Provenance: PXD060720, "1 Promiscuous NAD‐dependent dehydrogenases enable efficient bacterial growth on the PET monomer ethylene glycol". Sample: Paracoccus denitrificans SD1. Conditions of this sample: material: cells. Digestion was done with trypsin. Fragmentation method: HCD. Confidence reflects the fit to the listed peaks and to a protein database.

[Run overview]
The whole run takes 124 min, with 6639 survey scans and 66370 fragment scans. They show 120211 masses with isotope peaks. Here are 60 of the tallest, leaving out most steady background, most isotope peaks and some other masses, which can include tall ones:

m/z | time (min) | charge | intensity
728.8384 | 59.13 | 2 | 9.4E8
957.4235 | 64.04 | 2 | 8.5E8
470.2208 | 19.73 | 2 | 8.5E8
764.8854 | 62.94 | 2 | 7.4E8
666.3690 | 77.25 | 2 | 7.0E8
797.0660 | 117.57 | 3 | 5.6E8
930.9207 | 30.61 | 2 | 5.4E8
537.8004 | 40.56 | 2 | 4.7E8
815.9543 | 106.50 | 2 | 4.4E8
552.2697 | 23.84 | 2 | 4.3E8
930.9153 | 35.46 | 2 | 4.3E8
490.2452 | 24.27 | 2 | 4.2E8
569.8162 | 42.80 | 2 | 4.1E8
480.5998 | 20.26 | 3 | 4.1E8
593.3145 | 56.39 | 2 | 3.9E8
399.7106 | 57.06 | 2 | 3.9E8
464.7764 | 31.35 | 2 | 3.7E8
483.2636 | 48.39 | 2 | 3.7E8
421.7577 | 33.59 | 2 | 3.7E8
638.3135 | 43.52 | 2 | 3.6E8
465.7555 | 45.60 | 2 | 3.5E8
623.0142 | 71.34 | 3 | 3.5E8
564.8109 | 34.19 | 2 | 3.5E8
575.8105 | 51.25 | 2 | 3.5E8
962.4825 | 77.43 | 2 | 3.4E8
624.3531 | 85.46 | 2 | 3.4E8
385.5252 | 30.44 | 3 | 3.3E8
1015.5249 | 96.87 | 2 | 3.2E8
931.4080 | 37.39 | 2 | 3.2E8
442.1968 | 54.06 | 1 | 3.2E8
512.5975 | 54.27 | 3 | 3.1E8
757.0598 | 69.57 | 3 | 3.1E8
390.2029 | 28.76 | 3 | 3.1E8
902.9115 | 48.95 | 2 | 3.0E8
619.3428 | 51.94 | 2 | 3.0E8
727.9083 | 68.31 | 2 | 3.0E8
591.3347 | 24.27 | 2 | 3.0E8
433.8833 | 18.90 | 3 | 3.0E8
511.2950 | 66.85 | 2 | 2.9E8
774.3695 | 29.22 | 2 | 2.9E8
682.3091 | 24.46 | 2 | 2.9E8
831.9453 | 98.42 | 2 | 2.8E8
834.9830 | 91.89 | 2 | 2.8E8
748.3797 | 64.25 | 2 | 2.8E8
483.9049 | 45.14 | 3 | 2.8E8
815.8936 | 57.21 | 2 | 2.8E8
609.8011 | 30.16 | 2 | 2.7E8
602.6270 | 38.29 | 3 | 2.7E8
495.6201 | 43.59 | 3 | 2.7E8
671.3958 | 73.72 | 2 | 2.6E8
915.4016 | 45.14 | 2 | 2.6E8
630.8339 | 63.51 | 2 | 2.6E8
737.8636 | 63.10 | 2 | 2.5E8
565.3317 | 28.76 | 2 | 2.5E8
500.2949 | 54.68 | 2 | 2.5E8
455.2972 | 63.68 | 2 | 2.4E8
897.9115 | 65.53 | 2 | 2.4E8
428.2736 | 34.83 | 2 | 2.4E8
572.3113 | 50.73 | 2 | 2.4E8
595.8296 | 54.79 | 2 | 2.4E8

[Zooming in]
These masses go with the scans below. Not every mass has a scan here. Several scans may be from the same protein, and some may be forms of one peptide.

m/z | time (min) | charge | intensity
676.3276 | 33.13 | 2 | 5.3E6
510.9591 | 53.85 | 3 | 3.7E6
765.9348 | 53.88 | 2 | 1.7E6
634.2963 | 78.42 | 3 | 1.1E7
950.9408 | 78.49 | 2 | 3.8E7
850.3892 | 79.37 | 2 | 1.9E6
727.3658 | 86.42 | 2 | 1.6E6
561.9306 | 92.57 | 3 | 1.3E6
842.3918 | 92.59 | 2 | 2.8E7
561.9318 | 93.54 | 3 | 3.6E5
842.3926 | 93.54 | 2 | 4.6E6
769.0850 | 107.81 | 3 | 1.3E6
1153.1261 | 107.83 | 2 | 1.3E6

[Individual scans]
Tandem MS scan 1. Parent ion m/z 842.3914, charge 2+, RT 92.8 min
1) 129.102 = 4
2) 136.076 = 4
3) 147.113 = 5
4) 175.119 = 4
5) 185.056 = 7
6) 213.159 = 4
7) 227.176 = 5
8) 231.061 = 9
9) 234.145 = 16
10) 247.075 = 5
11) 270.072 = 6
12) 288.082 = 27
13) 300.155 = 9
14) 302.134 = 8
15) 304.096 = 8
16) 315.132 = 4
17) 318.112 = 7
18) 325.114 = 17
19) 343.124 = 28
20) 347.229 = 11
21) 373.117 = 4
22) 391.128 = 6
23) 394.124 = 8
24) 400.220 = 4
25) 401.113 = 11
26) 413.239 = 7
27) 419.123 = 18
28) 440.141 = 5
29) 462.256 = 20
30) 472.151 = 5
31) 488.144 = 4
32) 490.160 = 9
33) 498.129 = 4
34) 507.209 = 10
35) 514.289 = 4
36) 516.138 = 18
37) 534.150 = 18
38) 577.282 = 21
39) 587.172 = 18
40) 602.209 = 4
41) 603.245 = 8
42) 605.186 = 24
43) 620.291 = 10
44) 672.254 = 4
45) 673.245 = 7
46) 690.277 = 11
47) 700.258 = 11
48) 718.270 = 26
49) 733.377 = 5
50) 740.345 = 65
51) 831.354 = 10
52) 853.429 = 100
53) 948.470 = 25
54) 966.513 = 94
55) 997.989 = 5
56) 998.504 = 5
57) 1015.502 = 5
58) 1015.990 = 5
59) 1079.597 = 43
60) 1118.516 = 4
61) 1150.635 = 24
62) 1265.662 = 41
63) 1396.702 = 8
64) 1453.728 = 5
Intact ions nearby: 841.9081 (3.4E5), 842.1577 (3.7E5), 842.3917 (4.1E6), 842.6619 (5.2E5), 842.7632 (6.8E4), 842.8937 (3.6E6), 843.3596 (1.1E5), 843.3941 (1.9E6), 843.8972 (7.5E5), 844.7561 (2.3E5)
Candidates:
* DN(+0.98)GMDALIIYDDLSK, probability 98%
Protein: ATP synthase subunit alpha (atpA, A1B8N8)
Peak labels:
1) 129.102 = 4 "y1-H2O"
2) 136.076 = 4 "imm. Y"
3) 147.113 = 5 "y1"
4) 175.119 = 4 "?"
5) 185.056 = 7 "?"
6) 213.159 = 4 "?"
7) 227.176 = 5 "internal LI"
8) 231.061 = 9 "b2"
9) 234.145 = 16 "y2"
10) 247.075 = 5 "internal MD"
11) 270.072 = 6 "b3-H2O"
12) 288.082 = 27 "b3"
13) 300.155 = 9 "internal DAL"
14) 302.134 = 8 "?"
15) 304.096 = 8 "internal N(+0.98)GM"
16) 315.132 = 4 "?"
17) 318.112 = 7 "internal MDA"
18) 325.114 = 17 "?"
19) 343.124 = 28 "?"
20) 347.229 = 11 "y3"
21) 373.117 = 4 "?"
22) 391.128 = 6 "a4"
23) 394.124 = 8 "internal YDD"
24) 400.220 = 4 "?"
25) 401.113 = 11 "b4-H2O"
26) 413.239 = 7 "internal DALI"
27) 419.123 = 18 "b4"
28) 440.141 = 5 "?"
29) 462.256 = 20 "y4"
30) 472.151 = 5 "?"
31) 488.144 = 4 "?"
32) 490.160 = 9 "?"
33) 498.129 = 4 "?"
34) 507.209 = 10 "internal IYDD"
35) 514.289 = 4 "?"
36) 516.138 = 18 "b5-H2O"
37) 534.150 = 18 "b5"
38) 577.282 = 21 "y5"
39) 587.172 = 18 "b6-H2O"
40) 602.209 = 4 "?"
41) 603.245 = 8 "?"
42) 605.186 = 24 "b6"
43) 620.291 = 10 "?"
44) 672.254 = 4 "?"
45) 673.245 = 7 "?"
46) 690.277 = 11 "a7"
47) 700.258 = 11 "b7-H2O"
48) 718.270 = 26 "b7"
49) 733.377 = 5 "?"
50) 740.345 = 65 "y6"
51) 831.354 = 10 "b8"
52) 853.429 = 100 "y7"
53) 948.470 = 25 "?"
54) 966.513 = 94 "y8"
55) 997.989 = 5 "?"
56) 998.504 = 5 "?"
57) 1015.502 = 5 "?"
58) 1015.990 = 5 "?"
59) 1079.597 = 43 "y9"
60) 1118.516 = 4 "?"
61) 1150.635 = 24 "y10"
62) 1265.662 = 41 "y11"
63) 1396.702 = 8 "y12"
64) 1453.728 = 5 "y13"

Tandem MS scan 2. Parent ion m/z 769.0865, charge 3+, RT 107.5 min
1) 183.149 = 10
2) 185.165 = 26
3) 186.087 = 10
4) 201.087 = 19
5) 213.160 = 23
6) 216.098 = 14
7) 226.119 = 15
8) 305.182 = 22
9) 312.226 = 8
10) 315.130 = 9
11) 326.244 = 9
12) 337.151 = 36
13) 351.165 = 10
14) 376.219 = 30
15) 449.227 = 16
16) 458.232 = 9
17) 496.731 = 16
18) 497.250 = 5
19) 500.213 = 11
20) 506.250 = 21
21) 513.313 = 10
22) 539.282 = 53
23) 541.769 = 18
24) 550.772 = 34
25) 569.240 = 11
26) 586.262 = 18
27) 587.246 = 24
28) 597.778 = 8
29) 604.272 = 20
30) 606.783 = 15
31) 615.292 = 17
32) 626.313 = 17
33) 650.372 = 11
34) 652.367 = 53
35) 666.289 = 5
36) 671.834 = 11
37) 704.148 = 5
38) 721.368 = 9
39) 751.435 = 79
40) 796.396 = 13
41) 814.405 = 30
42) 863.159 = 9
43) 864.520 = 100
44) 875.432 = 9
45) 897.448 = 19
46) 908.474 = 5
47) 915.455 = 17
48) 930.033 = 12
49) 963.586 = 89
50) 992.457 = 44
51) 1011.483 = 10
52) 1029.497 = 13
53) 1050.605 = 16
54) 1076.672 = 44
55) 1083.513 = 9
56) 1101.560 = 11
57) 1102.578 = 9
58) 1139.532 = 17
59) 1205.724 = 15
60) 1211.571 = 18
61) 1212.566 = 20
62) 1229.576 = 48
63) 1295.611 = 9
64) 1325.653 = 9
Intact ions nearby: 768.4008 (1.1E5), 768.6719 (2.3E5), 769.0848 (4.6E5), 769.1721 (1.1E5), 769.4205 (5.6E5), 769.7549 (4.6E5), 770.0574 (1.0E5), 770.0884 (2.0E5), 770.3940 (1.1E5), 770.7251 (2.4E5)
Candidates:
* QPQYSPLTNAEIVIVIYAGTK, probability 99%
Protein: ATP synthase subunit alpha (atpA, A1B8N8)
Peak labels:
1) 183.149 = 10 "?"
2) 185.165 = 26 "internal IV-CO"
3) 186.087 = 10 "internal NA"
4) 201.087 = 19 "internal AE"
5) 213.160 = 23 "internal IV"
6) 216.098 = 14 "internal TN"
7) 226.119 = 15 "b2"
8) 305.182 = 22 "y3"
9) 312.226 = 8 "internal VIV"
10) 315.130 = 9 "internal NAE"
11) 326.244 = 9 "internal IVI"
12) 337.151 = 36 "b3-NH3"
13) 351.165 = 10 "?"
14) 376.219 = 30 "y4"
15) 449.227 = 16 "?"
16) 458.232 = 9 "?"
17) 496.731 = 16 "?"
18) 497.250 = 5 "?"
19) 500.213 = 11 "b4-NH3"
20) 506.250 = 21 "?"
21) 513.313 = 10 "?"
22) 539.282 = 53 "y5"
23) 541.769 = 18 "?"
24) 550.772 = 34 "?"
25) 569.240 = 11 "?"
26) 586.262 = 18 "b5-H2O"
27) 587.246 = 24 "b5-NH3"
28) 597.778 = 8 "?"
29) 604.272 = 20 "b5"
30) 606.783 = 15 "?"
31) 615.292 = 17 "?"
32) 626.313 = 17 "internal PLTNAE"
33) 650.372 = 11 "?"
34) 652.367 = 53 "y6"
35) 666.289 = 5 "?"
36) 671.834 = 11 "?"
37) 704.148 = 5 "?"
38) 721.368 = 9 "?"
39) 751.435 = 79 "y7"
40) 796.396 = 13 "b7-H2O"
41) 814.405 = 30 "b7"
42) 863.159 = 9 "?"
43) 864.520 = 100 "y8"
44) 875.432 = 9 "?"
45) 897.448 = 19 "b8-H2O"
46) 908.474 = 5 "?"
47) 915.455 = 17 "b8"
48) 930.033 = 12 "?"
49) 963.586 = 89 "y9"
50) 992.457 = 44 "?"
51) 1011.483 = 10 "b9-H2O"
52) 1029.497 = 13 "b9"
53) 1050.605 = 16 "?"
54) 1076.672 = 44 "y10"
55) 1083.513 = 9 "b10-NH3"
56) 1101.560 = 11 "?"
57) 1102.578 = 9 "?"
58) 1139.532 = 17 "?"
59) 1205.724 = 15 "y11"
60) 1211.571 = 18 "b11-H2O"
61) 1212.566 = 20 "b11-H2O M+1"
62) 1229.576 = 48 "b11"
63) 1295.611 = 9 "?"
64) 1325.653 = 9 "?"

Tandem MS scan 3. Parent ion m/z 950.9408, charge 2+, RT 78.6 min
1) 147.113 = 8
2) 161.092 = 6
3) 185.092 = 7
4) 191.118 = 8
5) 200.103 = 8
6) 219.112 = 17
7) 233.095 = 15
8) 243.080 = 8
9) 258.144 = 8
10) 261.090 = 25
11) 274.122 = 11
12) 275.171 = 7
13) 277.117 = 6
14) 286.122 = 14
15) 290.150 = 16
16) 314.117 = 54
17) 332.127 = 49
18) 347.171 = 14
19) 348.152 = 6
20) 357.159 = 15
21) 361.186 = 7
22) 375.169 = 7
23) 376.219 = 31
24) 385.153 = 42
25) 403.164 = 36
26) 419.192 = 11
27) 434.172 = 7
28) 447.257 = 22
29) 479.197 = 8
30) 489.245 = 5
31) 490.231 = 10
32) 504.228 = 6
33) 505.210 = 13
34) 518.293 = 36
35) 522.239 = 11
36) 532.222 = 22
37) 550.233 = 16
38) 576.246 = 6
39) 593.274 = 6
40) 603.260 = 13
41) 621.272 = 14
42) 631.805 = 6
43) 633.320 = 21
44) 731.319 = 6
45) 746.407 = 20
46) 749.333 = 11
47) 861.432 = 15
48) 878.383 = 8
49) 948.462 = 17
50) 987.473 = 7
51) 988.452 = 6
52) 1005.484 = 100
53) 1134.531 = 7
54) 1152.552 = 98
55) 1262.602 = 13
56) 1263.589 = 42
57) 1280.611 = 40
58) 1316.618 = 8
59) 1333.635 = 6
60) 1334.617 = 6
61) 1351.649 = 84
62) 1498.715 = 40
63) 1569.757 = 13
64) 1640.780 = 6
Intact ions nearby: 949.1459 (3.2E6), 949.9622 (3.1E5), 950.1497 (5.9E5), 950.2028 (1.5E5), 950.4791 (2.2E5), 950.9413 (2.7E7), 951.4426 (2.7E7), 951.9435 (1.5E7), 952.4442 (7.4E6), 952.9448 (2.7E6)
Candidates:
* EMAAFAQFGSDLDAATQK, probability 99%
Protein: ATP synthase subunit alpha (atpA, A1B8N8)
Peak labels:
1) 147.113 = 8 "y1"
2) 161.092 = 6 "?"
3) 185.092 = 7 "?"
4) 191.118 = 8 "internal AF-CO"
5) 200.103 = 8 "internal AQ"
6) 219.112 = 17 "internal AF"
7) 233.095 = 15 "a2"
8) 243.080 = 8 "b2-H2O"
9) 258.144 = 8 "y2-NH3"
10) 261.090 = 25 "b2"
11) 274.122 = 11 "internal MAA"
12) 275.171 = 7 "y2"
13) 277.117 = 6 "?"
14) 286.122 = 14 "?"
15) 290.150 = 16 "internal AAF"
16) 314.117 = 54 "b3-H2O"
17) 332.127 = 49 "b3"
18) 347.171 = 14 "internal FAQ"
19) 348.152 = 6 "?"
20) 357.159 = 15 "?"
21) 361.186 = 7 "internal AAFA"
22) 375.169 = 7 "a4"
23) 376.219 = 31 "y3"
24) 385.153 = 42 "b4-H2O"
25) 403.164 = 36 "b4"
26) 419.192 = 11 "?"
27) 434.172 = 7 "?"
28) 447.257 = 22 "y4"
29) 479.197 = 8 "?"
30) 489.245 = 5 "?"
31) 490.231 = 10 "?"
32) 504.228 = 6 "?"
33) 505.210 = 13 "?"
34) 518.293 = 36 "y5"
35) 522.239 = 11 "a5"
36) 532.222 = 22 "b5-H2O"
37) 550.233 = 16 "b5"
38) 576.246 = 6 "?"
39) 593.274 = 6 "a6"
40) 603.260 = 13 "b6-H2O"
41) 621.272 = 14 "b6"
42) 631.805 = 6 "y12-H2O++"
43) 633.320 = 21 "y6"
44) 731.319 = 6 "b7-H2O"
45) 746.407 = 20 "y7"
46) 749.333 = 11 "b7"
47) 861.432 = 15 "y8"
48) 878.383 = 8 "b8-H2O"
49) 948.462 = 17 "y9"
50) 987.473 = 7 "y10-H2O"
51) 988.452 = 6 "y10-NH3"
52) 1005.484 = 100 "y10"
53) 1134.531 = 7 "?"
54) 1152.552 = 98 "y11"
55) 1262.602 = 13 "y12-H2O"
56) 1263.589 = 42 "y12-NH3"
57) 1280.611 = 40 "y12"
58) 1316.618 = 8 "?"
59) 1333.635 = 6 "y13-H2O"
60) 1334.617 = 6 "y13-NH3"
61) 1351.649 = 84 "y13"
62) 1498.715 = 40 "y14"
63) 1569.757 = 13 "y15"
64) 1640.780 = 6 "y16"

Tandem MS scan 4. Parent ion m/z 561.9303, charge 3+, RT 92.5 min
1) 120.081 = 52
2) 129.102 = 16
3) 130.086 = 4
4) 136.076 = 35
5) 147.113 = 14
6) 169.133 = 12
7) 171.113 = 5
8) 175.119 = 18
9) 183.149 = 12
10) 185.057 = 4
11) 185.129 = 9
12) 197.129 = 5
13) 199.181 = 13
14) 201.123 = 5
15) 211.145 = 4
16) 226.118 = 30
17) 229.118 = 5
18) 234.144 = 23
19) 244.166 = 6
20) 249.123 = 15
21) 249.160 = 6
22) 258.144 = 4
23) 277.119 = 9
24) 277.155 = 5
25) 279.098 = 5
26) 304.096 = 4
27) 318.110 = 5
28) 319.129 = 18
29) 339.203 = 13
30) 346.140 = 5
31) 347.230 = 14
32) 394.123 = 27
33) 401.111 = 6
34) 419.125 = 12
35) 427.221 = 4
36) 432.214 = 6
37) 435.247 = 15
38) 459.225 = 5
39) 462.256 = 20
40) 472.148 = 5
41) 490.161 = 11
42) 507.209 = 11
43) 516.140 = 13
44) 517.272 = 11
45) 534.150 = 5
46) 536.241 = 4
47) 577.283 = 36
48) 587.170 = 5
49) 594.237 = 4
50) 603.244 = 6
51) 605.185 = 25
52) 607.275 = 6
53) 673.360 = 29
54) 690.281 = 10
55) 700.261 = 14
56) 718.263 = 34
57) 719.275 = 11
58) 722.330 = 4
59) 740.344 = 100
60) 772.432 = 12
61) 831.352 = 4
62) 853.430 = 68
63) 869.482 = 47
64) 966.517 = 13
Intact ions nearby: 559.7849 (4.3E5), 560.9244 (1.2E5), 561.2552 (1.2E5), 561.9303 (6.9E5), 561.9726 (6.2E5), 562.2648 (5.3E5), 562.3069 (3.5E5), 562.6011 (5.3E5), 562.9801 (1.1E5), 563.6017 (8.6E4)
Same neutral mass as scan 1, in a different charge state and at about the same time. The peaks in common include that scan's y1, y2, y3, y4, y5, y6, y7 and y8.
Candidates:
* DN(+0.98)GMDALIIYDDLSK, probability 95%
Protein: ATP synthase subunit alpha (atpA, A1B8N8)
Peak labels:
1) 120.081 = 52 "?"
2) 129.102 = 16 "y1-H2O"
3) 130.086 = 4 "y1-NH3"
4) 136.076 = 35 "imm. Y"
5) 147.113 = 14 "y1"
6) 169.133 = 12 "?"
7) 171.113 = 5 "?"
8) 175.119 = 18 "?"
9) 183.149 = 12 "?"
10) 185.057 = 4 "?"
11) 185.129 = 9 "internal AL"
12) 197.129 = 5 "?"
13) 199.181 = 13 "?"
14) 201.123 = 5 "internal LS"
15) 211.145 = 4 "?"
16) 226.118 = 30 "?"
17) 229.118 = 5 "internal DL"
18) 234.144 = 23 "y2"
19) 244.166 = 6 "?"
20) 249.123 = 15 "?"
21) 249.160 = 6 "internal IY-CO"
22) 258.144 = 4 "?"
23) 277.119 = 9 "?"
24) 277.155 = 5 "internal IY"
25) 279.098 = 5 "internal YD"
26) 304.096 = 4 "internal N(+0.98)GM"
27) 318.110 = 5 "internal MDA"
28) 319.129 = 18 "?"
29) 339.203 = 13 "?"
30) 346.140 = 5 "?"
31) 347.230 = 14 "y3"
32) 394.123 = 27 "internal YDD"
33) 401.111 = 6 "b4-H2O"
34) 419.125 = 12 "b4"
35) 427.221 = 4 "y7++"
36) 432.214 = 6 "?"
37) 435.247 = 15 "?"
38) 459.225 = 5 "?"
39) 462.256 = 20 "y4"
40) 472.148 = 5 "?"
41) 490.161 = 11 "?"
42) 507.209 = 11 "internal IYDD"
43) 516.140 = 13 "b5-H2O"
44) 517.272 = 11 "?"
45) 534.150 = 5 "b5"
46) 536.241 = 4 "?"
47) 577.283 = 36 "y5"
48) 587.170 = 5 "b6-H2O"
49) 594.237 = 4 "?"
50) 603.244 = 6 "?"
51) 605.185 = 25 "b6"
52) 607.275 = 6 "?"
53) 673.360 = 29 "?"
54) 690.281 = 10 "a7"
55) 700.261 = 14 "b7-H2O"
56) 718.263 = 34 "b7"
57) 719.275 = 11 "?"
58) 722.330 = 4 "y6-H2O"
59) 740.344 = 100 "y6"
60) 772.432 = 12 "?"
61) 831.352 = 4 "b8"
62) 853.430 = 68 "y7"
63) 869.482 = 47 "?"
64) 966.517 = 13 "y8"

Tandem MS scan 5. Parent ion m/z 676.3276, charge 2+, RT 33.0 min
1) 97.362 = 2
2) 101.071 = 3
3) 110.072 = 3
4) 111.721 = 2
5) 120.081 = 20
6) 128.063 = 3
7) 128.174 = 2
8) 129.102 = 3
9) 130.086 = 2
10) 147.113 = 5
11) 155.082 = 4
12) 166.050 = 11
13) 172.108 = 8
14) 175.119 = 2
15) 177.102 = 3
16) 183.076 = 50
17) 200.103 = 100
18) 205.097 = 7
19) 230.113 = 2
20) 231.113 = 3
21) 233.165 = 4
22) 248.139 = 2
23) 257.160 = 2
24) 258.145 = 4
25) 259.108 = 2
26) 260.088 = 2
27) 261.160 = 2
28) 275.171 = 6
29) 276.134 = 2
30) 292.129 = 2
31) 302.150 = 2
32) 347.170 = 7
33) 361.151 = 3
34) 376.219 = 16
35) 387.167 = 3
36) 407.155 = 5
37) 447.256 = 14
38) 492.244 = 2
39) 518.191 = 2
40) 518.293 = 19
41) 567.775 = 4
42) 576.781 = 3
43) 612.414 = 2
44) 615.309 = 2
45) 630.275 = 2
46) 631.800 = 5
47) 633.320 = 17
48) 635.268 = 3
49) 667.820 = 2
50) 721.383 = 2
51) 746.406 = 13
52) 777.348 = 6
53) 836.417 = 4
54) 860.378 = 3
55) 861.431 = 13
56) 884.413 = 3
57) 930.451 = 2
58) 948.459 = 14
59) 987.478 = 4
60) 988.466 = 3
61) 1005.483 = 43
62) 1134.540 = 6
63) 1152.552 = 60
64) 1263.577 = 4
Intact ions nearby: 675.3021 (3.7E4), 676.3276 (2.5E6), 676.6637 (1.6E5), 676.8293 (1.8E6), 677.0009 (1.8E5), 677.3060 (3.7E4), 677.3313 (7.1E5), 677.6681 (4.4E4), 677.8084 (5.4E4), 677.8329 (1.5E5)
Compared with scan 3, this peptide measures about 549.23 Da lighter. The peaks in common include scan 3's y4, y5, y6, y7, y8, y9, y10 and y11. Shifted by that mass: that scan's b7 to 200.10 (b2 here).
Candidates:
* AQFGSDLDAATQK, probability 99%
Protein: ATP synthase subunit alpha (atpA, A1B8N8)
Peak labels:
1) 97.362 = 2 "?"
2) 101.071 = 3 "imm. Q"
3) 110.072 = 3 "?"
4) 111.721 = 2 "?"
5) 120.081 = 20 "imm. F"
6) 128.063 = 3 "?"
7) 128.174 = 2 "?"
8) 129.102 = 3 "y1-H2O"
9) 130.086 = 2 "y1-NH3"
10) 147.113 = 5 "y1"
11) 155.082 = 4 "?"
12) 166.050 = 11 "?"
13) 172.108 = 8 "a2"
14) 175.119 = 2 "?"
15) 177.102 = 3 "internal FG-CO"
16) 183.076 = 50 "b2-NH3"
17) 200.103 = 100 "b2"
18) 205.097 = 7 "internal FG"
19) 230.113 = 2 "internal TQ"
20) 231.113 = 3 "?"
21) 233.165 = 4 "?"
22) 248.139 = 2 "internal QF-CO"
23) 257.160 = 2 "y2-H2O"
24) 258.145 = 4 "y2-NH3"
25) 259.108 = 2 "?"
26) 260.088 = 2 "internal GSD"
27) 261.160 = 2 "?"
28) 275.171 = 6 "y2"
29) 276.134 = 2 "internal QF"
30) 292.129 = 2 "internal FGS"
31) 302.150 = 2 "?"
32) 347.170 = 7 "b3"
33) 361.151 = 3 "?"
34) 376.219 = 16 "y3"
35) 387.167 = 3 "b4-NH3"
36) 407.155 = 5 "internal FGSD"
37) 447.256 = 14 "y4"
38) 492.244 = 2 "?"
39) 518.191 = 2 "?"
40) 518.293 = 19 "y5"
41) 567.775 = 4 "y11-H2O++"
42) 576.781 = 3 "y11++"
43) 612.414 = 2 "?"
44) 615.309 = 2 "y6-H2O"
45) 630.275 = 2 "?"
46) 631.800 = 5 "y12-H2O++"
47) 633.320 = 17 "y6"
48) 635.268 = 3 "?"
49) 667.820 = 2 "precursor-NH3++"
50) 721.383 = 2 "?"
51) 746.406 = 13 "y7"
52) 777.348 = 6 "?"
53) 836.417 = 4 "?"
54) 860.378 = 3 "?"
55) 861.431 = 13 "y8"
56) 884.413 = 3 "?"
57) 930.451 = 2 "y9-H2O"
58) 948.459 = 14 "y9"
59) 987.478 = 4 "y10-H2O"
60) 988.466 = 3 "y10-NH3"
61) 1005.483 = 43 "y10"
62) 1134.540 = 6 "y11-H2O"
63) 1152.552 = 60 "y11"
64) 1263.577 = 4 "y12-NH3"

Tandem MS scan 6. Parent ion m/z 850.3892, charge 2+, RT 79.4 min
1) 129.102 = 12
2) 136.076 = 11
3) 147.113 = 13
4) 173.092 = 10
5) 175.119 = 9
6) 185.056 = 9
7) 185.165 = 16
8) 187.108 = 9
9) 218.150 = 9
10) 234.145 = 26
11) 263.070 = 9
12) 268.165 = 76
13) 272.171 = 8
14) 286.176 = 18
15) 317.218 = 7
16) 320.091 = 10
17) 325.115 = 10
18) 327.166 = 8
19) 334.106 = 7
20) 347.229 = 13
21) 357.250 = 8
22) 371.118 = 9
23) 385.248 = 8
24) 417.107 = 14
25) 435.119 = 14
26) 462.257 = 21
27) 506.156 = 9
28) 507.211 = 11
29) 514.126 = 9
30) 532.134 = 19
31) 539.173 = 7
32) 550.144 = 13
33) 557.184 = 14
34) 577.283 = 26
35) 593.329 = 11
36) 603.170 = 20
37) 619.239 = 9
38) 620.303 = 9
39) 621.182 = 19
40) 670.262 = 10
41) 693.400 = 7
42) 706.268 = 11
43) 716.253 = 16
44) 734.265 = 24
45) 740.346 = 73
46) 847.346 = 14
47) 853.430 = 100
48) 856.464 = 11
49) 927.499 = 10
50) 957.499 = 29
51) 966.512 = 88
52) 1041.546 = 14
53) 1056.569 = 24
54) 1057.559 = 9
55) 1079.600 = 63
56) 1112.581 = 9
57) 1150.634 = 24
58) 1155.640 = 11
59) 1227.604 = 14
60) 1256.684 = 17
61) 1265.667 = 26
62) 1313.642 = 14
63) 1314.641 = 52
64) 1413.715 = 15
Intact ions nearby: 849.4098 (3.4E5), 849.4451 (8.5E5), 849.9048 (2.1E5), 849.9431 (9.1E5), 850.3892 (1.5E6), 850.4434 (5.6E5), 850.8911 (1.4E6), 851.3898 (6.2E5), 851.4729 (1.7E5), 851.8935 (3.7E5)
Against scan 4, the neutral mass is about 15.99 Da heavier. The peaks in common include that scan's y1, y2, y3, y4, y5, y6, y7 and y8. Shifted by that mass: scan 4's b4 to 435.12, b5 to 550.14, b6 to 621.18, b7 to 734.27, b8 to 847.35.
Candidates:
* DN(+0.98)GM(+15.99)DALIIYDDLSK, probability 98%
Protein: ATP synthase subunit alpha (atpA, A1B8N8)
Peak labels:
1) 129.102 = 12 "y1-H2O"
2) 136.076 = 11 "imm. Y"
3) 147.113 = 13 "y1"
4) 173.092 = 10 "?"
5) 175.119 = 9 "?"
6) 185.056 = 9 "?"
7) 185.165 = 16 "?"
8) 187.108 = 9 "?"
9) 218.150 = 9 "?"
10) 234.145 = 26 "y2"
11) 263.070 = 9 "internal M(+15.99)D"
12) 268.165 = 76 "?"
13) 272.171 = 8 "?"
14) 286.176 = 18 "?"
15) 317.218 = 7 "?"
16) 320.091 = 10 "internal N(+0.98)GM(+15.99)"
17) 325.115 = 10 "?"
18) 327.166 = 8 "?"
19) 334.106 = 7 "internal M(+15.99)DA"
20) 347.229 = 13 "y3"
21) 357.250 = 8 "?"
22) 371.118 = 9 "b4-CH4SO"
23) 385.248 = 8 "?"
24) 417.107 = 14 "b4-H2O"
25) 435.119 = 14 "b4"
26) 462.257 = 21 "y4"
27) 506.156 = 9 "?"
28) 507.211 = 11 "internal IYDD"
29) 514.126 = 9 "?"
30) 532.134 = 19 "b5-H2O"
31) 539.173 = 7 "?"
32) 550.144 = 13 "b5"
33) 557.184 = 14 "b6-CH4SO"
34) 577.283 = 26 "y5"
35) 593.329 = 11 "?"
36) 603.170 = 20 "b6-H2O"
37) 619.239 = 9 "?"
38) 620.303 = 9 "?"
39) 621.182 = 19 "b6"
40) 670.262 = 10 "b7-CH4SO"
41) 693.400 = 7 "?"
42) 706.268 = 11 "a7"
43) 716.253 = 16 "b7-H2O"
44) 734.265 = 24 "b7"
45) 740.346 = 73 "y6"
46) 847.346 = 14 "b8"
47) 853.430 = 100 "y7"
48) 856.464 = 11 "?"
49) 927.499 = 10 "?"
50) 957.499 = 29 "?"
51) 966.512 = 88 "y8"
52) 1041.546 = 14 "?"
53) 1056.569 = 24 "?"
54) 1057.559 = 9 "?"
55) 1079.600 = 63 "y9"
56) 1112.581 = 9 "?"
57) 1150.634 = 24 "y10"
58) 1155.640 = 11 "?"
59) 1227.604 = 14 "?"
60) 1256.684 = 17 "?"
61) 1265.667 = 26 "y11"
62) 1313.642 = 14 "?"
63) 1314.641 = 52 "?"
64) 1413.715 = 15 "?"

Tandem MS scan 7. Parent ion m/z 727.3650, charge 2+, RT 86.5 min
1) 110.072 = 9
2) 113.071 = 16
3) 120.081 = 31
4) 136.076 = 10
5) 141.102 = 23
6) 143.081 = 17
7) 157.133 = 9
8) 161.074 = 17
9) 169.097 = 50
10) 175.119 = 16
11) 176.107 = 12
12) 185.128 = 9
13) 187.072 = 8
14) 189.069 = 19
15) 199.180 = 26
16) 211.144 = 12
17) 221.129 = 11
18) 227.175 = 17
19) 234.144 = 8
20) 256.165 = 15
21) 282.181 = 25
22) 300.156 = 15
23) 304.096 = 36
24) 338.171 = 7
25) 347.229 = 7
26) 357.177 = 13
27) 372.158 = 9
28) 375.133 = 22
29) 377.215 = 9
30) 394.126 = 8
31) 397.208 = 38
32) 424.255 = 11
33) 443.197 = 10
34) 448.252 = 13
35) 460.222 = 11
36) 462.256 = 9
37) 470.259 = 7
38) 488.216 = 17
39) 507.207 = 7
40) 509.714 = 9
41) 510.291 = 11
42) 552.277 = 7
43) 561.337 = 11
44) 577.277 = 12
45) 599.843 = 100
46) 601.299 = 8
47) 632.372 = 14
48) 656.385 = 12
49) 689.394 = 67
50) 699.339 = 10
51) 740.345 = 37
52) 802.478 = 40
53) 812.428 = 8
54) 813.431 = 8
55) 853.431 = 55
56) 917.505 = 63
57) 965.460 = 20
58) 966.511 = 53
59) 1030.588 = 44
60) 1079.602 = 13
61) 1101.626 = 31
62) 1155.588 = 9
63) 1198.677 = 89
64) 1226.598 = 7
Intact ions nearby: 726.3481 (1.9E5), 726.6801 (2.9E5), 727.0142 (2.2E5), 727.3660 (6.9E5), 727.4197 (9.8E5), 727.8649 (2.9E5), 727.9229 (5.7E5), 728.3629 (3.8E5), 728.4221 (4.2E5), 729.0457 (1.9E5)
Relative to scan 1, the neutral mass is about 230.05 Da lighter. Shared peaks include that scan's y2, y3, y4, y5, y6, y7, y8 and y9. Shifted by that mass: that scan's b4 to 189.07 (b2 here), b5 to 304.10 (b3 here), b6 to 375.13 (b4 here), b7 to 488.22 (b5 here), b8 to 601.30 (b6 here).
Candidates:
* GMDALIIYDDLSK, probability 99%
Protein: ATP synthase subunit alpha (atpA, A1B8N8)
Peak labels:
1) 110.072 = 9 "?"
2) 113.071 = 16 "?"
3) 120.081 = 31 "?"
4) 136.076 = 10 "imm. Y"
5) 141.102 = 23 "?"
6) 143.081 = 17 "?"
7) 157.133 = 9 "?"
8) 161.074 = 17 "a2"
9) 169.097 = 50 "?"
10) 175.119 = 16 "?"
11) 176.107 = 12 "?"
12) 185.128 = 9 "?"
13) 187.072 = 8 "?"
14) 189.069 = 19 "b2"
15) 199.180 = 26 "?"
16) 211.144 = 12 "?"
17) 221.129 = 11 "?"
18) 227.175 = 17 "?"
19) 234.144 = 8 "y2"
20) 256.165 = 15 "?"
21) 282.181 = 25 "?"
22) 300.156 = 15 "internal DAL"
23) 304.096 = 36 "b3"
24) 338.171 = 7 "?"
25) 347.229 = 7 "y3"
26) 357.177 = 13 "?"
27) 372.158 = 9 "?"
28) 375.133 = 22 "b4"
29) 377.215 = 9 "?"
30) 394.126 = 8 "internal YDD"
31) 397.208 = 38 "?"
32) 424.255 = 11 "?"
33) 443.197 = 10 "?"
34) 448.252 = 13 "?"
35) 460.222 = 11 "a5"
36) 462.256 = 9 "y4"
37) 470.259 = 7 "?"
38) 488.216 = 17 "b5"
39) 507.207 = 7 "internal IYDD"
40) 509.714 = 9 "?"
41) 510.291 = 11 "?"
42) 552.277 = 7 "?"
43) 561.337 = 11 "?"
44) 577.277 = 12 "y5"
45) 599.843 = 100 "?"
46) 601.299 = 8 "b6"
47) 632.372 = 14 "?"
48) 656.385 = 12 "?"
49) 689.394 = 67 "?"
50) 699.339 = 10 "?"
51) 740.345 = 37 "y6"
52) 802.478 = 40 "?"
53) 812.428 = 8 "?"
54) 813.431 = 8 "?"
55) 853.431 = 55 "y7"
56) 917.505 = 63 "?"
57) 965.460 = 20 "?"
58) 966.511 = 53 "y8"
59) 1030.588 = 44 "?"
60) 1079.602 = 13 "y9"
61) 1101.626 = 31 "?"
62) 1155.588 = 9 "?"
63) 1198.677 = 89 "?"
64) 1226.598 = 7 "?"

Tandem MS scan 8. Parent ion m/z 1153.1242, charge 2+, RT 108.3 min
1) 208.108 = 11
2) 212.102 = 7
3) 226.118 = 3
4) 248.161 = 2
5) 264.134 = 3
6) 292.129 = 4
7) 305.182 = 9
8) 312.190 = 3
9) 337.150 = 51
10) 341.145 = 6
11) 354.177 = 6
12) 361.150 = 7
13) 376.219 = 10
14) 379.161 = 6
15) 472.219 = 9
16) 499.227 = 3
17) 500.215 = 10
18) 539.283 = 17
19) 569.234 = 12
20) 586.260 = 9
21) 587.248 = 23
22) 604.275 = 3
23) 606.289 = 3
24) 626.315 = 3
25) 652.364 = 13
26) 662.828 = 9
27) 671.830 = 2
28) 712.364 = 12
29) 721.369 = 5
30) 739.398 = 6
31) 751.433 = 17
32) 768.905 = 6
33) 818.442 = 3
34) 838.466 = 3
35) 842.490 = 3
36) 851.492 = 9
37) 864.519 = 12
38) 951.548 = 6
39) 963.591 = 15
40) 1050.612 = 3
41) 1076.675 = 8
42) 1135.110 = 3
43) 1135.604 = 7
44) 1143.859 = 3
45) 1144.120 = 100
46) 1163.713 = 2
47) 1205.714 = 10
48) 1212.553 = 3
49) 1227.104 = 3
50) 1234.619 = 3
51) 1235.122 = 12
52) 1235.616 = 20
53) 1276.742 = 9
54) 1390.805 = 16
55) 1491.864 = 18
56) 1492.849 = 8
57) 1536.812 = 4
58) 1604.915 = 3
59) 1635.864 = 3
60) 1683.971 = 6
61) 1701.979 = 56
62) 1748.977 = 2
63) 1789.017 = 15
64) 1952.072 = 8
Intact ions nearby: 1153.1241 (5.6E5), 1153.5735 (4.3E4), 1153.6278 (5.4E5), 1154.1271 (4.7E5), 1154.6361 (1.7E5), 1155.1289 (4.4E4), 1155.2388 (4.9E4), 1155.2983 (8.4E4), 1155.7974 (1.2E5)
The same neutral mass as scan 2, at another charge. Recurring here: that scan's y4, y5, y6, y7, y8, y9, y10 and y11.
Candidates:
* QPQYSPLTNAEIVIVIYAGTK, probability 99%
Protein: ATP synthase subunit alpha (atpA, A1B8N8)
Peak labels:
1) 208.108 = 11 "b2-H2O"
2) 212.102 = 7 "?"
3) 226.118 = 3 "b2"
4) 248.161 = 2 "y2"
5) 264.134 = 3 "internal QY-CO"
6) 292.129 = 4 "internal QY"
7) 305.182 = 9 "y3"
8) 312.190 = 3 "internal PLT"
9) 337.150 = 51 "b3-NH3"
10) 341.145 = 6 "?"
11) 354.177 = 6 "b3"
12) 361.150 = 7 "internal QYS-H2O"
13) 376.219 = 10 "y4"
14) 379.161 = 6 "internal QYS"
15) 472.219 = 9 "?"
16) 499.227 = 3 "b4-H2O"
17) 500.215 = 10 "b4-NH3"
18) 539.283 = 17 "y5"
19) 569.234 = 12 "?"
20) 586.260 = 9 "b5-H2O"
21) 587.248 = 23 "b5-NH3"
22) 604.275 = 3 "b5"
23) 606.289 = 3 "?"
24) 626.315 = 3 "internal PLTNAE"
25) 652.364 = 13 "y6"
26) 662.828 = 9 "?"
27) 671.830 = 2 "?"
28) 712.364 = 12 "?"
29) 721.369 = 5 "?"
30) 739.398 = 6 "?"
31) 751.433 = 17 "y7"
32) 768.905 = 6 "?"
33) 818.442 = 3 "?"
34) 838.466 = 3 "?"
35) 842.490 = 3 "y16-H2O++"
36) 851.492 = 9 "y16++"
37) 864.519 = 12 "y8"
38) 951.548 = 6 "?"
39) 963.591 = 15 "y9"
40) 1050.612 = 3 "?"
41) 1076.675 = 8 "y10"
42) 1135.110 = 3 "?"
43) 1135.604 = 7 "?"
44) 1143.859 = 3 "?"
45) 1144.120 = 100 "precursor-H2O++"
46) 1163.713 = 2 "?"
47) 1205.714 = 10 "y11"
48) 1212.553 = 3 "b11-NH3"
49) 1227.104 = 3 "?"
50) 1234.619 = 3 "?"
51) 1235.122 = 12 "?"
52) 1235.616 = 20 "?"
53) 1276.742 = 9 "y12"
54) 1390.805 = 16 "y13"
55) 1491.864 = 18 "?"
56) 1492.849 = 8 "?"
57) 1536.812 = 4 "b14-H2O"
58) 1604.915 = 3 "y15"
59) 1635.864 = 3 "b15-H2O"
60) 1683.971 = 6 "y16-H2O"
61) 1701.979 = 56 "y16"
62) 1748.977 = 2 "b16-H2O"
63) 1789.017 = 15 "y17"
64) 1952.072 = 8 "y18"

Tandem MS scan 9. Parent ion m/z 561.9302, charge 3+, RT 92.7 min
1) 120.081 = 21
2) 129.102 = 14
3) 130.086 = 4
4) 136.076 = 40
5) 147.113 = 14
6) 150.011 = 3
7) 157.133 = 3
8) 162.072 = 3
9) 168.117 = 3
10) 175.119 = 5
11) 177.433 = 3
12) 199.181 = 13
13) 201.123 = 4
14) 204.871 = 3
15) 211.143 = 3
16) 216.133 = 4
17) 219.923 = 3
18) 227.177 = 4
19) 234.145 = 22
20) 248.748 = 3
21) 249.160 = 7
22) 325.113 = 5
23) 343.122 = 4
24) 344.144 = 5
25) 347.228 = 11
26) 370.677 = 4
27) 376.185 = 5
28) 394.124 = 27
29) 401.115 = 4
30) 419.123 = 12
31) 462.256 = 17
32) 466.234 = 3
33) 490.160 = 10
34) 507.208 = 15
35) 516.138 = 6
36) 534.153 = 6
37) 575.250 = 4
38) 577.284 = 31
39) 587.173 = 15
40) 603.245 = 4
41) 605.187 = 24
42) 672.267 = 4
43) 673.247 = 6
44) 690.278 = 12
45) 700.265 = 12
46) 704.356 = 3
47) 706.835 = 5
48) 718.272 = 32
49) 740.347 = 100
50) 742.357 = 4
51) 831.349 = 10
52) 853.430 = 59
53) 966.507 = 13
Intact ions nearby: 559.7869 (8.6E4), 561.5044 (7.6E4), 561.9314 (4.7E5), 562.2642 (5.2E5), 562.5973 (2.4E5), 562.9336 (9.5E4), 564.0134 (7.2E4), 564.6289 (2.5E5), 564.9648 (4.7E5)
The same precursor as scan 4 and at about the same time. Shared peaks include scan 4's y1, y2, y3, y4, y5, y6, y7 and y8.
Candidates:
* DN(+0.98)GMDALIIYDDLSK, probability 95%
Protein: ATP synthase subunit alpha (atpA, A1B8N8)
Peak labels:
1) 120.081 = 21 "?"
2) 129.102 = 14 "y1-H2O"
3) 130.086 = 4 "y1-NH3"
4) 136.076 = 40 "imm. Y"
5) 147.113 = 14 "y1"
6) 150.011 = 3 "?"
7) 157.133 = 3 "?"
8) 162.072 = 3 "?"
9) 168.117 = 3 "?"
10) 175.119 = 5 "?"
11) 177.433 = 3 "?"
12) 199.181 = 13 "internal LI-CO"
13) 201.123 = 4 "internal LS"
14) 204.871 = 3 "?"
15) 211.143 = 3 "?"
16) 216.133 = 4 "y2-H2O"
17) 219.923 = 3 "?"
18) 227.177 = 4 "internal LI"
19) 234.145 = 22 "y2"
20) 248.748 = 3 "?"
21) 249.160 = 7 "?"
22) 325.113 = 5 "?"
23) 343.122 = 4 "?"
24) 344.144 = 5 "internal DDL"
25) 347.228 = 11 "y3"
26) 370.677 = 4 "y6++"
27) 376.185 = 5 "?"
28) 394.124 = 27 "internal YDD"
29) 401.115 = 4 "b4-H2O"
30) 419.123 = 12 "b4"
31) 462.256 = 17 "y4"
32) 466.234 = 3 "?"
33) 490.160 = 10 "?"
34) 507.208 = 15 "internal IYDD"
35) 516.138 = 6 "b5-H2O"
36) 534.153 = 6 "b5"
37) 575.250 = 4 "?"
38) 577.284 = 31 "y5"
39) 587.173 = 15 "b6-H2O"
40) 603.245 = 4 "?"
41) 605.187 = 24 "b6"
42) 672.267 = 4 "?"
43) 673.247 = 6 "?"
44) 690.278 = 12 "a7"
45) 700.265 = 12 "b7-H2O"
46) 704.356 = 3 "?"
47) 706.835 = 5 "?"
48) 718.272 = 32 "b7"
49) 740.347 = 100 "y6"
50) 742.357 = 4 "?"
51) 831.349 = 10 "b8"
52) 853.430 = 59 "y7"
53) 966.507 = 13 "y8"

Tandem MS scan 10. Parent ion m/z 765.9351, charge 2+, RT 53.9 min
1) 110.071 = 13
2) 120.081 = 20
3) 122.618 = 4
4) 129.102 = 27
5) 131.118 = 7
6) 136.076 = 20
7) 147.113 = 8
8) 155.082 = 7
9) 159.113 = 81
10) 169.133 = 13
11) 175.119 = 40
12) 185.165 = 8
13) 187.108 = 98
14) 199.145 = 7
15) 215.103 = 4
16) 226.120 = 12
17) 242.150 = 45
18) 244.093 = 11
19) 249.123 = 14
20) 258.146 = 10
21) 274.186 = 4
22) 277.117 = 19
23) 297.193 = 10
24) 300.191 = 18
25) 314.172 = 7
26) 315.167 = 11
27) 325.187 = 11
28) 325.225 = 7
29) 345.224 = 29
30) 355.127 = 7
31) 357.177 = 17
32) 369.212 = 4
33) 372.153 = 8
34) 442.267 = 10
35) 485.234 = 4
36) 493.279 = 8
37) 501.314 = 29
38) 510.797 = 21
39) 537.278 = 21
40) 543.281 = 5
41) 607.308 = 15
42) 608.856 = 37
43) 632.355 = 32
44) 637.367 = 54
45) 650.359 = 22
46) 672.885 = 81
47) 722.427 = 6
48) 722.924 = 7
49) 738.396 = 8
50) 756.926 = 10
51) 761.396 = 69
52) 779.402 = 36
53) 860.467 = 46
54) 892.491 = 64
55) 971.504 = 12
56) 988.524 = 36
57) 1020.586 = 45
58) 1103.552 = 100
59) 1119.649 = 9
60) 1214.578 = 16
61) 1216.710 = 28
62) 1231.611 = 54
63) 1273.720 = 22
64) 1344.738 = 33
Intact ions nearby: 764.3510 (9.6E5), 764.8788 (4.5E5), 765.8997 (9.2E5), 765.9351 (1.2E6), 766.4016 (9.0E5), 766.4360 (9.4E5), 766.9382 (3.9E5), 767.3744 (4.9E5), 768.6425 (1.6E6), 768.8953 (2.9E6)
Candidates:
* SVAGPVKLELAQYR, probability 99%
Protein: ATP synthase subunit alpha (atpA, A1B8N8)
Peak labels:
1) 110.071 = 13 "?"
2) 120.081 = 20 "?"
3) 122.618 = 4 "?"
4) 129.102 = 27 "?"
5) 131.118 = 7 "?"
6) 136.076 = 20 "imm. Y"
7) 147.113 = 8 "?"
8) 155.082 = 7 "internal GP"
9) 159.113 = 81 "a2"
10) 169.133 = 13 "?"
11) 175.119 = 40 "y1"
12) 185.165 = 8 "?"
13) 187.108 = 98 "b2"
14) 199.145 = 7 "?"
15) 215.103 = 4 "?"
16) 226.120 = 12 "internal AGP"
17) 242.150 = 45 "?"
18) 244.093 = 11 "?"
19) 249.123 = 14 "?"
20) 258.146 = 10 "b3"
21) 274.186 = 4 "?"
22) 277.117 = 19 "?"
23) 297.193 = 10 "?"
24) 300.191 = 18 "?"
25) 314.172 = 7 "internal ELA"
26) 315.167 = 11 "b4"
27) 325.187 = 11 "internal VAGP"
28) 325.225 = 7 "internal PVK"
29) 345.224 = 29 "?"
30) 355.127 = 7 "?"
31) 357.177 = 17 "?"
32) 369.212 = 4 "?"
33) 372.153 = 8 "?"
34) 442.267 = 10 "?"
35) 485.234 = 4 "?"
36) 493.279 = 8 "b6-H2O"
37) 501.314 = 29 "?"
38) 510.797 = 21 "y8++"
39) 537.278 = 21 "y4"
40) 543.281 = 5 "?"
41) 607.308 = 15 "?"
42) 608.856 = 37 "y10++"
43) 632.355 = 32 "?"
44) 637.367 = 54 "y11++"
45) 650.359 = 22 "y5"
46) 672.885 = 81 "y12++"
47) 722.427 = 6 "y13++"
48) 722.924 = 7 "y13++ M+1"
49) 738.396 = 8 "?"
50) 756.926 = 10 "precursor-H2O++"
51) 761.396 = 69 "y6-H2O"
52) 779.402 = 36 "y6"
53) 860.467 = 46 "?"
54) 892.491 = 64 "y7"
55) 971.504 = 12 "?"
56) 988.524 = 36 "?"
57) 1020.586 = 45 "y8"
58) 1103.552 = 100 "?"
59) 1119.649 = 9 "y9"
60) 1214.578 = 16 "?"
61) 1216.710 = 28 "y10"
62) 1231.611 = 54 "?"
63) 1273.720 = 22 "y11"
64) 1344.738 = 33 "?"
Probably co-isolated: SVIQDQVEMGVAVR, charge 2, m/z 765.90; its peaks: y2 274.19, b3 300.19, y3 345.22, y5 501.31, b5 543.28, y6 632.36, y8 860.47, y9 988.52, y10 1103.55, y11 1231.61

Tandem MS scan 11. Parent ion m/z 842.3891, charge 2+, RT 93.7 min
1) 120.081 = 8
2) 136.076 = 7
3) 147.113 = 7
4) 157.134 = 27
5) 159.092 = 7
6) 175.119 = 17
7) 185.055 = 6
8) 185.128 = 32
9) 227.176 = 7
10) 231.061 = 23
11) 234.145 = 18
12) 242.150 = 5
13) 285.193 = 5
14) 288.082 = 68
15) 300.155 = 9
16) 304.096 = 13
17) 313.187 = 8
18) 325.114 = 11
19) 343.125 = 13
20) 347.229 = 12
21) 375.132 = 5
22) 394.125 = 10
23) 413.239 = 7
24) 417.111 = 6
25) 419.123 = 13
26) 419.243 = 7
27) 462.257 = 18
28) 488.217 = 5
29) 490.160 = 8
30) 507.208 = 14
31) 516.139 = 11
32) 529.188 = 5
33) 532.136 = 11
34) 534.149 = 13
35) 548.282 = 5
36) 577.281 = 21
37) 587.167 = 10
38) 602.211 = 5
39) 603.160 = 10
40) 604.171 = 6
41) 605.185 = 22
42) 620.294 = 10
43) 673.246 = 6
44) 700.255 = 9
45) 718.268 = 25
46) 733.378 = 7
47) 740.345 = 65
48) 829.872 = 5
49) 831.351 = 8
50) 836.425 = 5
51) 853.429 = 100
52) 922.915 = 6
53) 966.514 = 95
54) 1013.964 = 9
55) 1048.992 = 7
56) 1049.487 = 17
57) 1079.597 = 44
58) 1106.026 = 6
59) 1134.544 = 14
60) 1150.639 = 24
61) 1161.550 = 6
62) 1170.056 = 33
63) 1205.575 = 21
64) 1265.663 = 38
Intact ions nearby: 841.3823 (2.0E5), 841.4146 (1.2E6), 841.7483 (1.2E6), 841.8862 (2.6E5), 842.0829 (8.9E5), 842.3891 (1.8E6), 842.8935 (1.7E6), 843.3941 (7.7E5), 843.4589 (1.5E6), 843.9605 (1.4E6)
The same precursor as scan 1. Recurring here: scan 1's y4, y5, y6, y7, y8, y9, y10 and y11.
Candidates:
* DN(+0.98)GMDALIIYDDLSK, probability 98%
Protein: ATP synthase subunit alpha (atpA, A1B8N8)
Peak labels:
1) 120.081 = 8 "?"
2) 136.076 = 7 "imm. Y"
3) 147.113 = 7 "y1"
4) 157.134 = 27 "internal AL-CO"
5) 159.092 = 7 "?"
6) 175.119 = 17 "?"
7) 185.055 = 6 "?"
8) 185.128 = 32 "internal AL"
9) 227.176 = 7 "internal LI"
10) 231.061 = 23 "b2"
11) 234.145 = 18 "y2"
12) 242.150 = 5 "?"
13) 285.193 = 5 "?"
14) 288.082 = 68 "b3"
15) 300.155 = 9 "internal DAL"
16) 304.096 = 13 "internal N(+0.98)GM"
17) 313.187 = 8 "?"
18) 325.114 = 11 "?"
19) 343.125 = 13 "?"
20) 347.229 = 12 "y3"
21) 375.132 = 5 "internal GMDA"
22) 394.125 = 10 "internal YDD"
23) 413.239 = 7 "internal DALI"
24) 417.111 = 6 "?"
25) 419.123 = 13 "b4"
26) 419.243 = 7 "?"
27) 462.257 = 18 "y4"
28) 488.217 = 5 "?"
29) 490.160 = 8 "?"
30) 507.208 = 14 "internal IYDD"
31) 516.139 = 11 "b5-H2O"
32) 529.188 = 5 "?"
33) 532.136 = 11 "?"
34) 534.149 = 13 "b5"
35) 548.282 = 5 "?"
36) 577.281 = 21 "y5"
37) 587.167 = 10 "?"
38) 602.211 = 5 "?"
39) 603.160 = 10 "?"
40) 604.171 = 6 "?"
41) 605.185 = 22 "b6"
42) 620.294 = 10 "?"
43) 673.246 = 6 "?"
44) 700.255 = 9 "b7-H2O"
45) 718.268 = 25 "b7"
46) 733.378 = 7 "?"
47) 740.345 = 65 "y6"
48) 829.872 = 5 "?"
49) 831.351 = 8 "b8"
50) 836.425 = 5 "?"
51) 853.429 = 100 "y7"
52) 922.915 = 6 "?"
53) 966.514 = 95 "y8"
54) 1013.964 = 9 "?"
55) 1048.992 = 7 "?"
56) 1049.487 = 17 "?"
57) 1079.597 = 44 "y9"
58) 1106.026 = 6 "?"
59) 1134.544 = 14 "?"
60) 1150.639 = 24 "y10"
61) 1161.550 = 6 "?"
62) 1170.056 = 33 "?"
63) 1205.575 = 21 "?"
64) 1265.663 = 38 "y11"

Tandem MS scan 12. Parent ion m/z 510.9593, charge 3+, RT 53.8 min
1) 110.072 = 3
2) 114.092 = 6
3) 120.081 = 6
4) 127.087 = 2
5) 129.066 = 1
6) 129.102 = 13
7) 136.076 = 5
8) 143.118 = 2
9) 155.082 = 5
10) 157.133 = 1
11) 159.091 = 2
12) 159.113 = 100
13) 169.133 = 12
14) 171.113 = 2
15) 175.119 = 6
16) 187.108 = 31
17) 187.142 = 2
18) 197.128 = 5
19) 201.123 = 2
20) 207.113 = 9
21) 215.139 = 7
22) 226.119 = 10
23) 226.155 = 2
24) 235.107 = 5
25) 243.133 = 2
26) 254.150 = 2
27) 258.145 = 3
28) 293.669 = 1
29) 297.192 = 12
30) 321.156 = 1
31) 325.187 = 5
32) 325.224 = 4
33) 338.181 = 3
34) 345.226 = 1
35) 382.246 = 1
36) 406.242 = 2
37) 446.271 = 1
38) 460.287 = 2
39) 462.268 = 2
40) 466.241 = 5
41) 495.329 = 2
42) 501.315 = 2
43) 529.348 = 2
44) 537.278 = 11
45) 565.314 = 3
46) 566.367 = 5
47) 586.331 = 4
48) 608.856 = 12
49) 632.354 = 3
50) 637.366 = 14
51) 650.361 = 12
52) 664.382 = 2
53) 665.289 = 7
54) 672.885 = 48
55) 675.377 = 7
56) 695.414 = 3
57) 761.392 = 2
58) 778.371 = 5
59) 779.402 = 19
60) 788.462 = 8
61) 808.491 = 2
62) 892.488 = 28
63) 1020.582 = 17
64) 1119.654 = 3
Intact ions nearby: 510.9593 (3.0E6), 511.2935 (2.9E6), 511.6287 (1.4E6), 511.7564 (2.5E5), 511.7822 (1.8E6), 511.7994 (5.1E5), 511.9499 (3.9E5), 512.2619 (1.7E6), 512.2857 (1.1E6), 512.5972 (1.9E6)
The same neutral mass as scan 10, in a different charge state and at about the same time. The peaks in common include scan 10's y5, y6, y7, y8, y9, y10++, y11++ and y12++.
Candidates:
* SVAGPVKLELAQYR, probability 99%
Protein: ATP synthase subunit alpha (atpA, A1B8N8)
Peak labels:
1) 110.072 = 3 "?"
2) 114.092 = 6 "?"
3) 120.081 = 6 "?"
4) 127.087 = 2 "internal GP-CO"
5) 129.066 = 1 "internal AG"
6) 129.102 = 13 "?"
7) 136.076 = 5 "imm. Y"
8) 143.118 = 2 "internal VA-CO"
9) 155.082 = 5 "internal GP"
10) 157.133 = 1 "?"
11) 159.091 = 2 "?"
12) 159.113 = 100 "a2"
13) 169.133 = 12 "internal PV-CO"
14) 171.113 = 2 "internal VA"
15) 175.119 = 6 "y1"
16) 187.108 = 31 "b2"
17) 187.142 = 2 "?"
18) 197.128 = 5 "internal PV"
19) 201.123 = 2 "?"
20) 207.113 = 9 "?"
21) 215.139 = 7 "internal LE-CO"
22) 226.119 = 10 "internal AGP"
23) 226.155 = 2 "?"
24) 235.107 = 5 "?"
25) 243.133 = 2 "internal LE"
26) 254.150 = 2 "internal GPV"
27) 258.145 = 3 "b3"
28) 293.669 = 1 "?"
29) 297.192 = 12 "?"
30) 321.156 = 1 "y2-NH3"
31) 325.187 = 5 "internal VAGP"
32) 325.224 = 4 "internal PVK"
33) 338.181 = 3 "y2"
34) 345.226 = 1 "?"
35) 382.246 = 1 "internal GPVK"
36) 406.242 = 2 "?"
37) 446.271 = 1 "?"
38) 460.287 = 2 "?"
39) 462.268 = 2 "?"
40) 466.241 = 5 "y3"
41) 495.329 = 2 "?"
42) 501.315 = 2 "?"
43) 529.348 = 2 "?"
44) 537.278 = 11 "y4"
45) 565.314 = 3 "?"
46) 566.367 = 5 "?"
47) 586.331 = 4 "?"
48) 608.856 = 12 "y10++"
49) 632.354 = 3 "?"
50) 637.366 = 14 "y11++"
51) 650.361 = 12 "y5"
52) 664.382 = 2 "?"
53) 665.289 = 7 "?"
54) 672.885 = 48 "y12++"
55) 675.377 = 7 "?"
56) 695.414 = 3 "?"
57) 761.392 = 2 "y6-H2O"
58) 778.371 = 5 "?"
59) 779.402 = 19 "y6"
60) 788.462 = 8 "?"
61) 808.491 = 2 "?"
62) 892.488 = 28 "y7"
63) 1020.582 = 17 "y8"
64) 1119.654 = 3 "y9"

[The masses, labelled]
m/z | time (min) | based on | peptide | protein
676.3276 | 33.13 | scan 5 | AQFGSDLDAATQK | atpA
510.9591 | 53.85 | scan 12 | SVAGPVKLELAQYR | atpA
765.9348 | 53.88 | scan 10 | SVAGPVKLELAQYR | atpA
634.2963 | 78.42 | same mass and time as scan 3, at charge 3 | EMAAFAQFGSDLDAATQK | atpA
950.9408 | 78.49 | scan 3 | EMAAFAQFGSDLDAATQK | atpA
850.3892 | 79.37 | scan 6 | DN(+0.98)GM(+15.99)DALIIYDDLSK | atpA
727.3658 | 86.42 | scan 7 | GMDALIIYDDLSK | atpA
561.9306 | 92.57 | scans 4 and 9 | DN(+0.98)GMDALIIYDDLSK | atpA
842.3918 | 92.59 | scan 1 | DN(+0.98)GMDALIIYDDLSK | atpA
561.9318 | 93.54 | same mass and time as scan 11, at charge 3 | DN(+0.98)GMDALIIYDDLSK | atpA
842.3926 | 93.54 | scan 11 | DN(+0.98)GMDALIIYDDLSK | atpA
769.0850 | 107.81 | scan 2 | QPQYSPLTNAEIVIVIYAGTK | atpA
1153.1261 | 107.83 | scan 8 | QPQYSPLTNAEIVIVIYAGTK | atpA

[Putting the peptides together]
- Scans 1, 2, 3, 4, 5, 6, 7, 8, 9, 10, 11 and 12: 6 peptides of ATP synthase subunit alpha (atpA, A1B8N8). These scans cover residues 260-274, 386-417 and 431-451 of its 511 residues.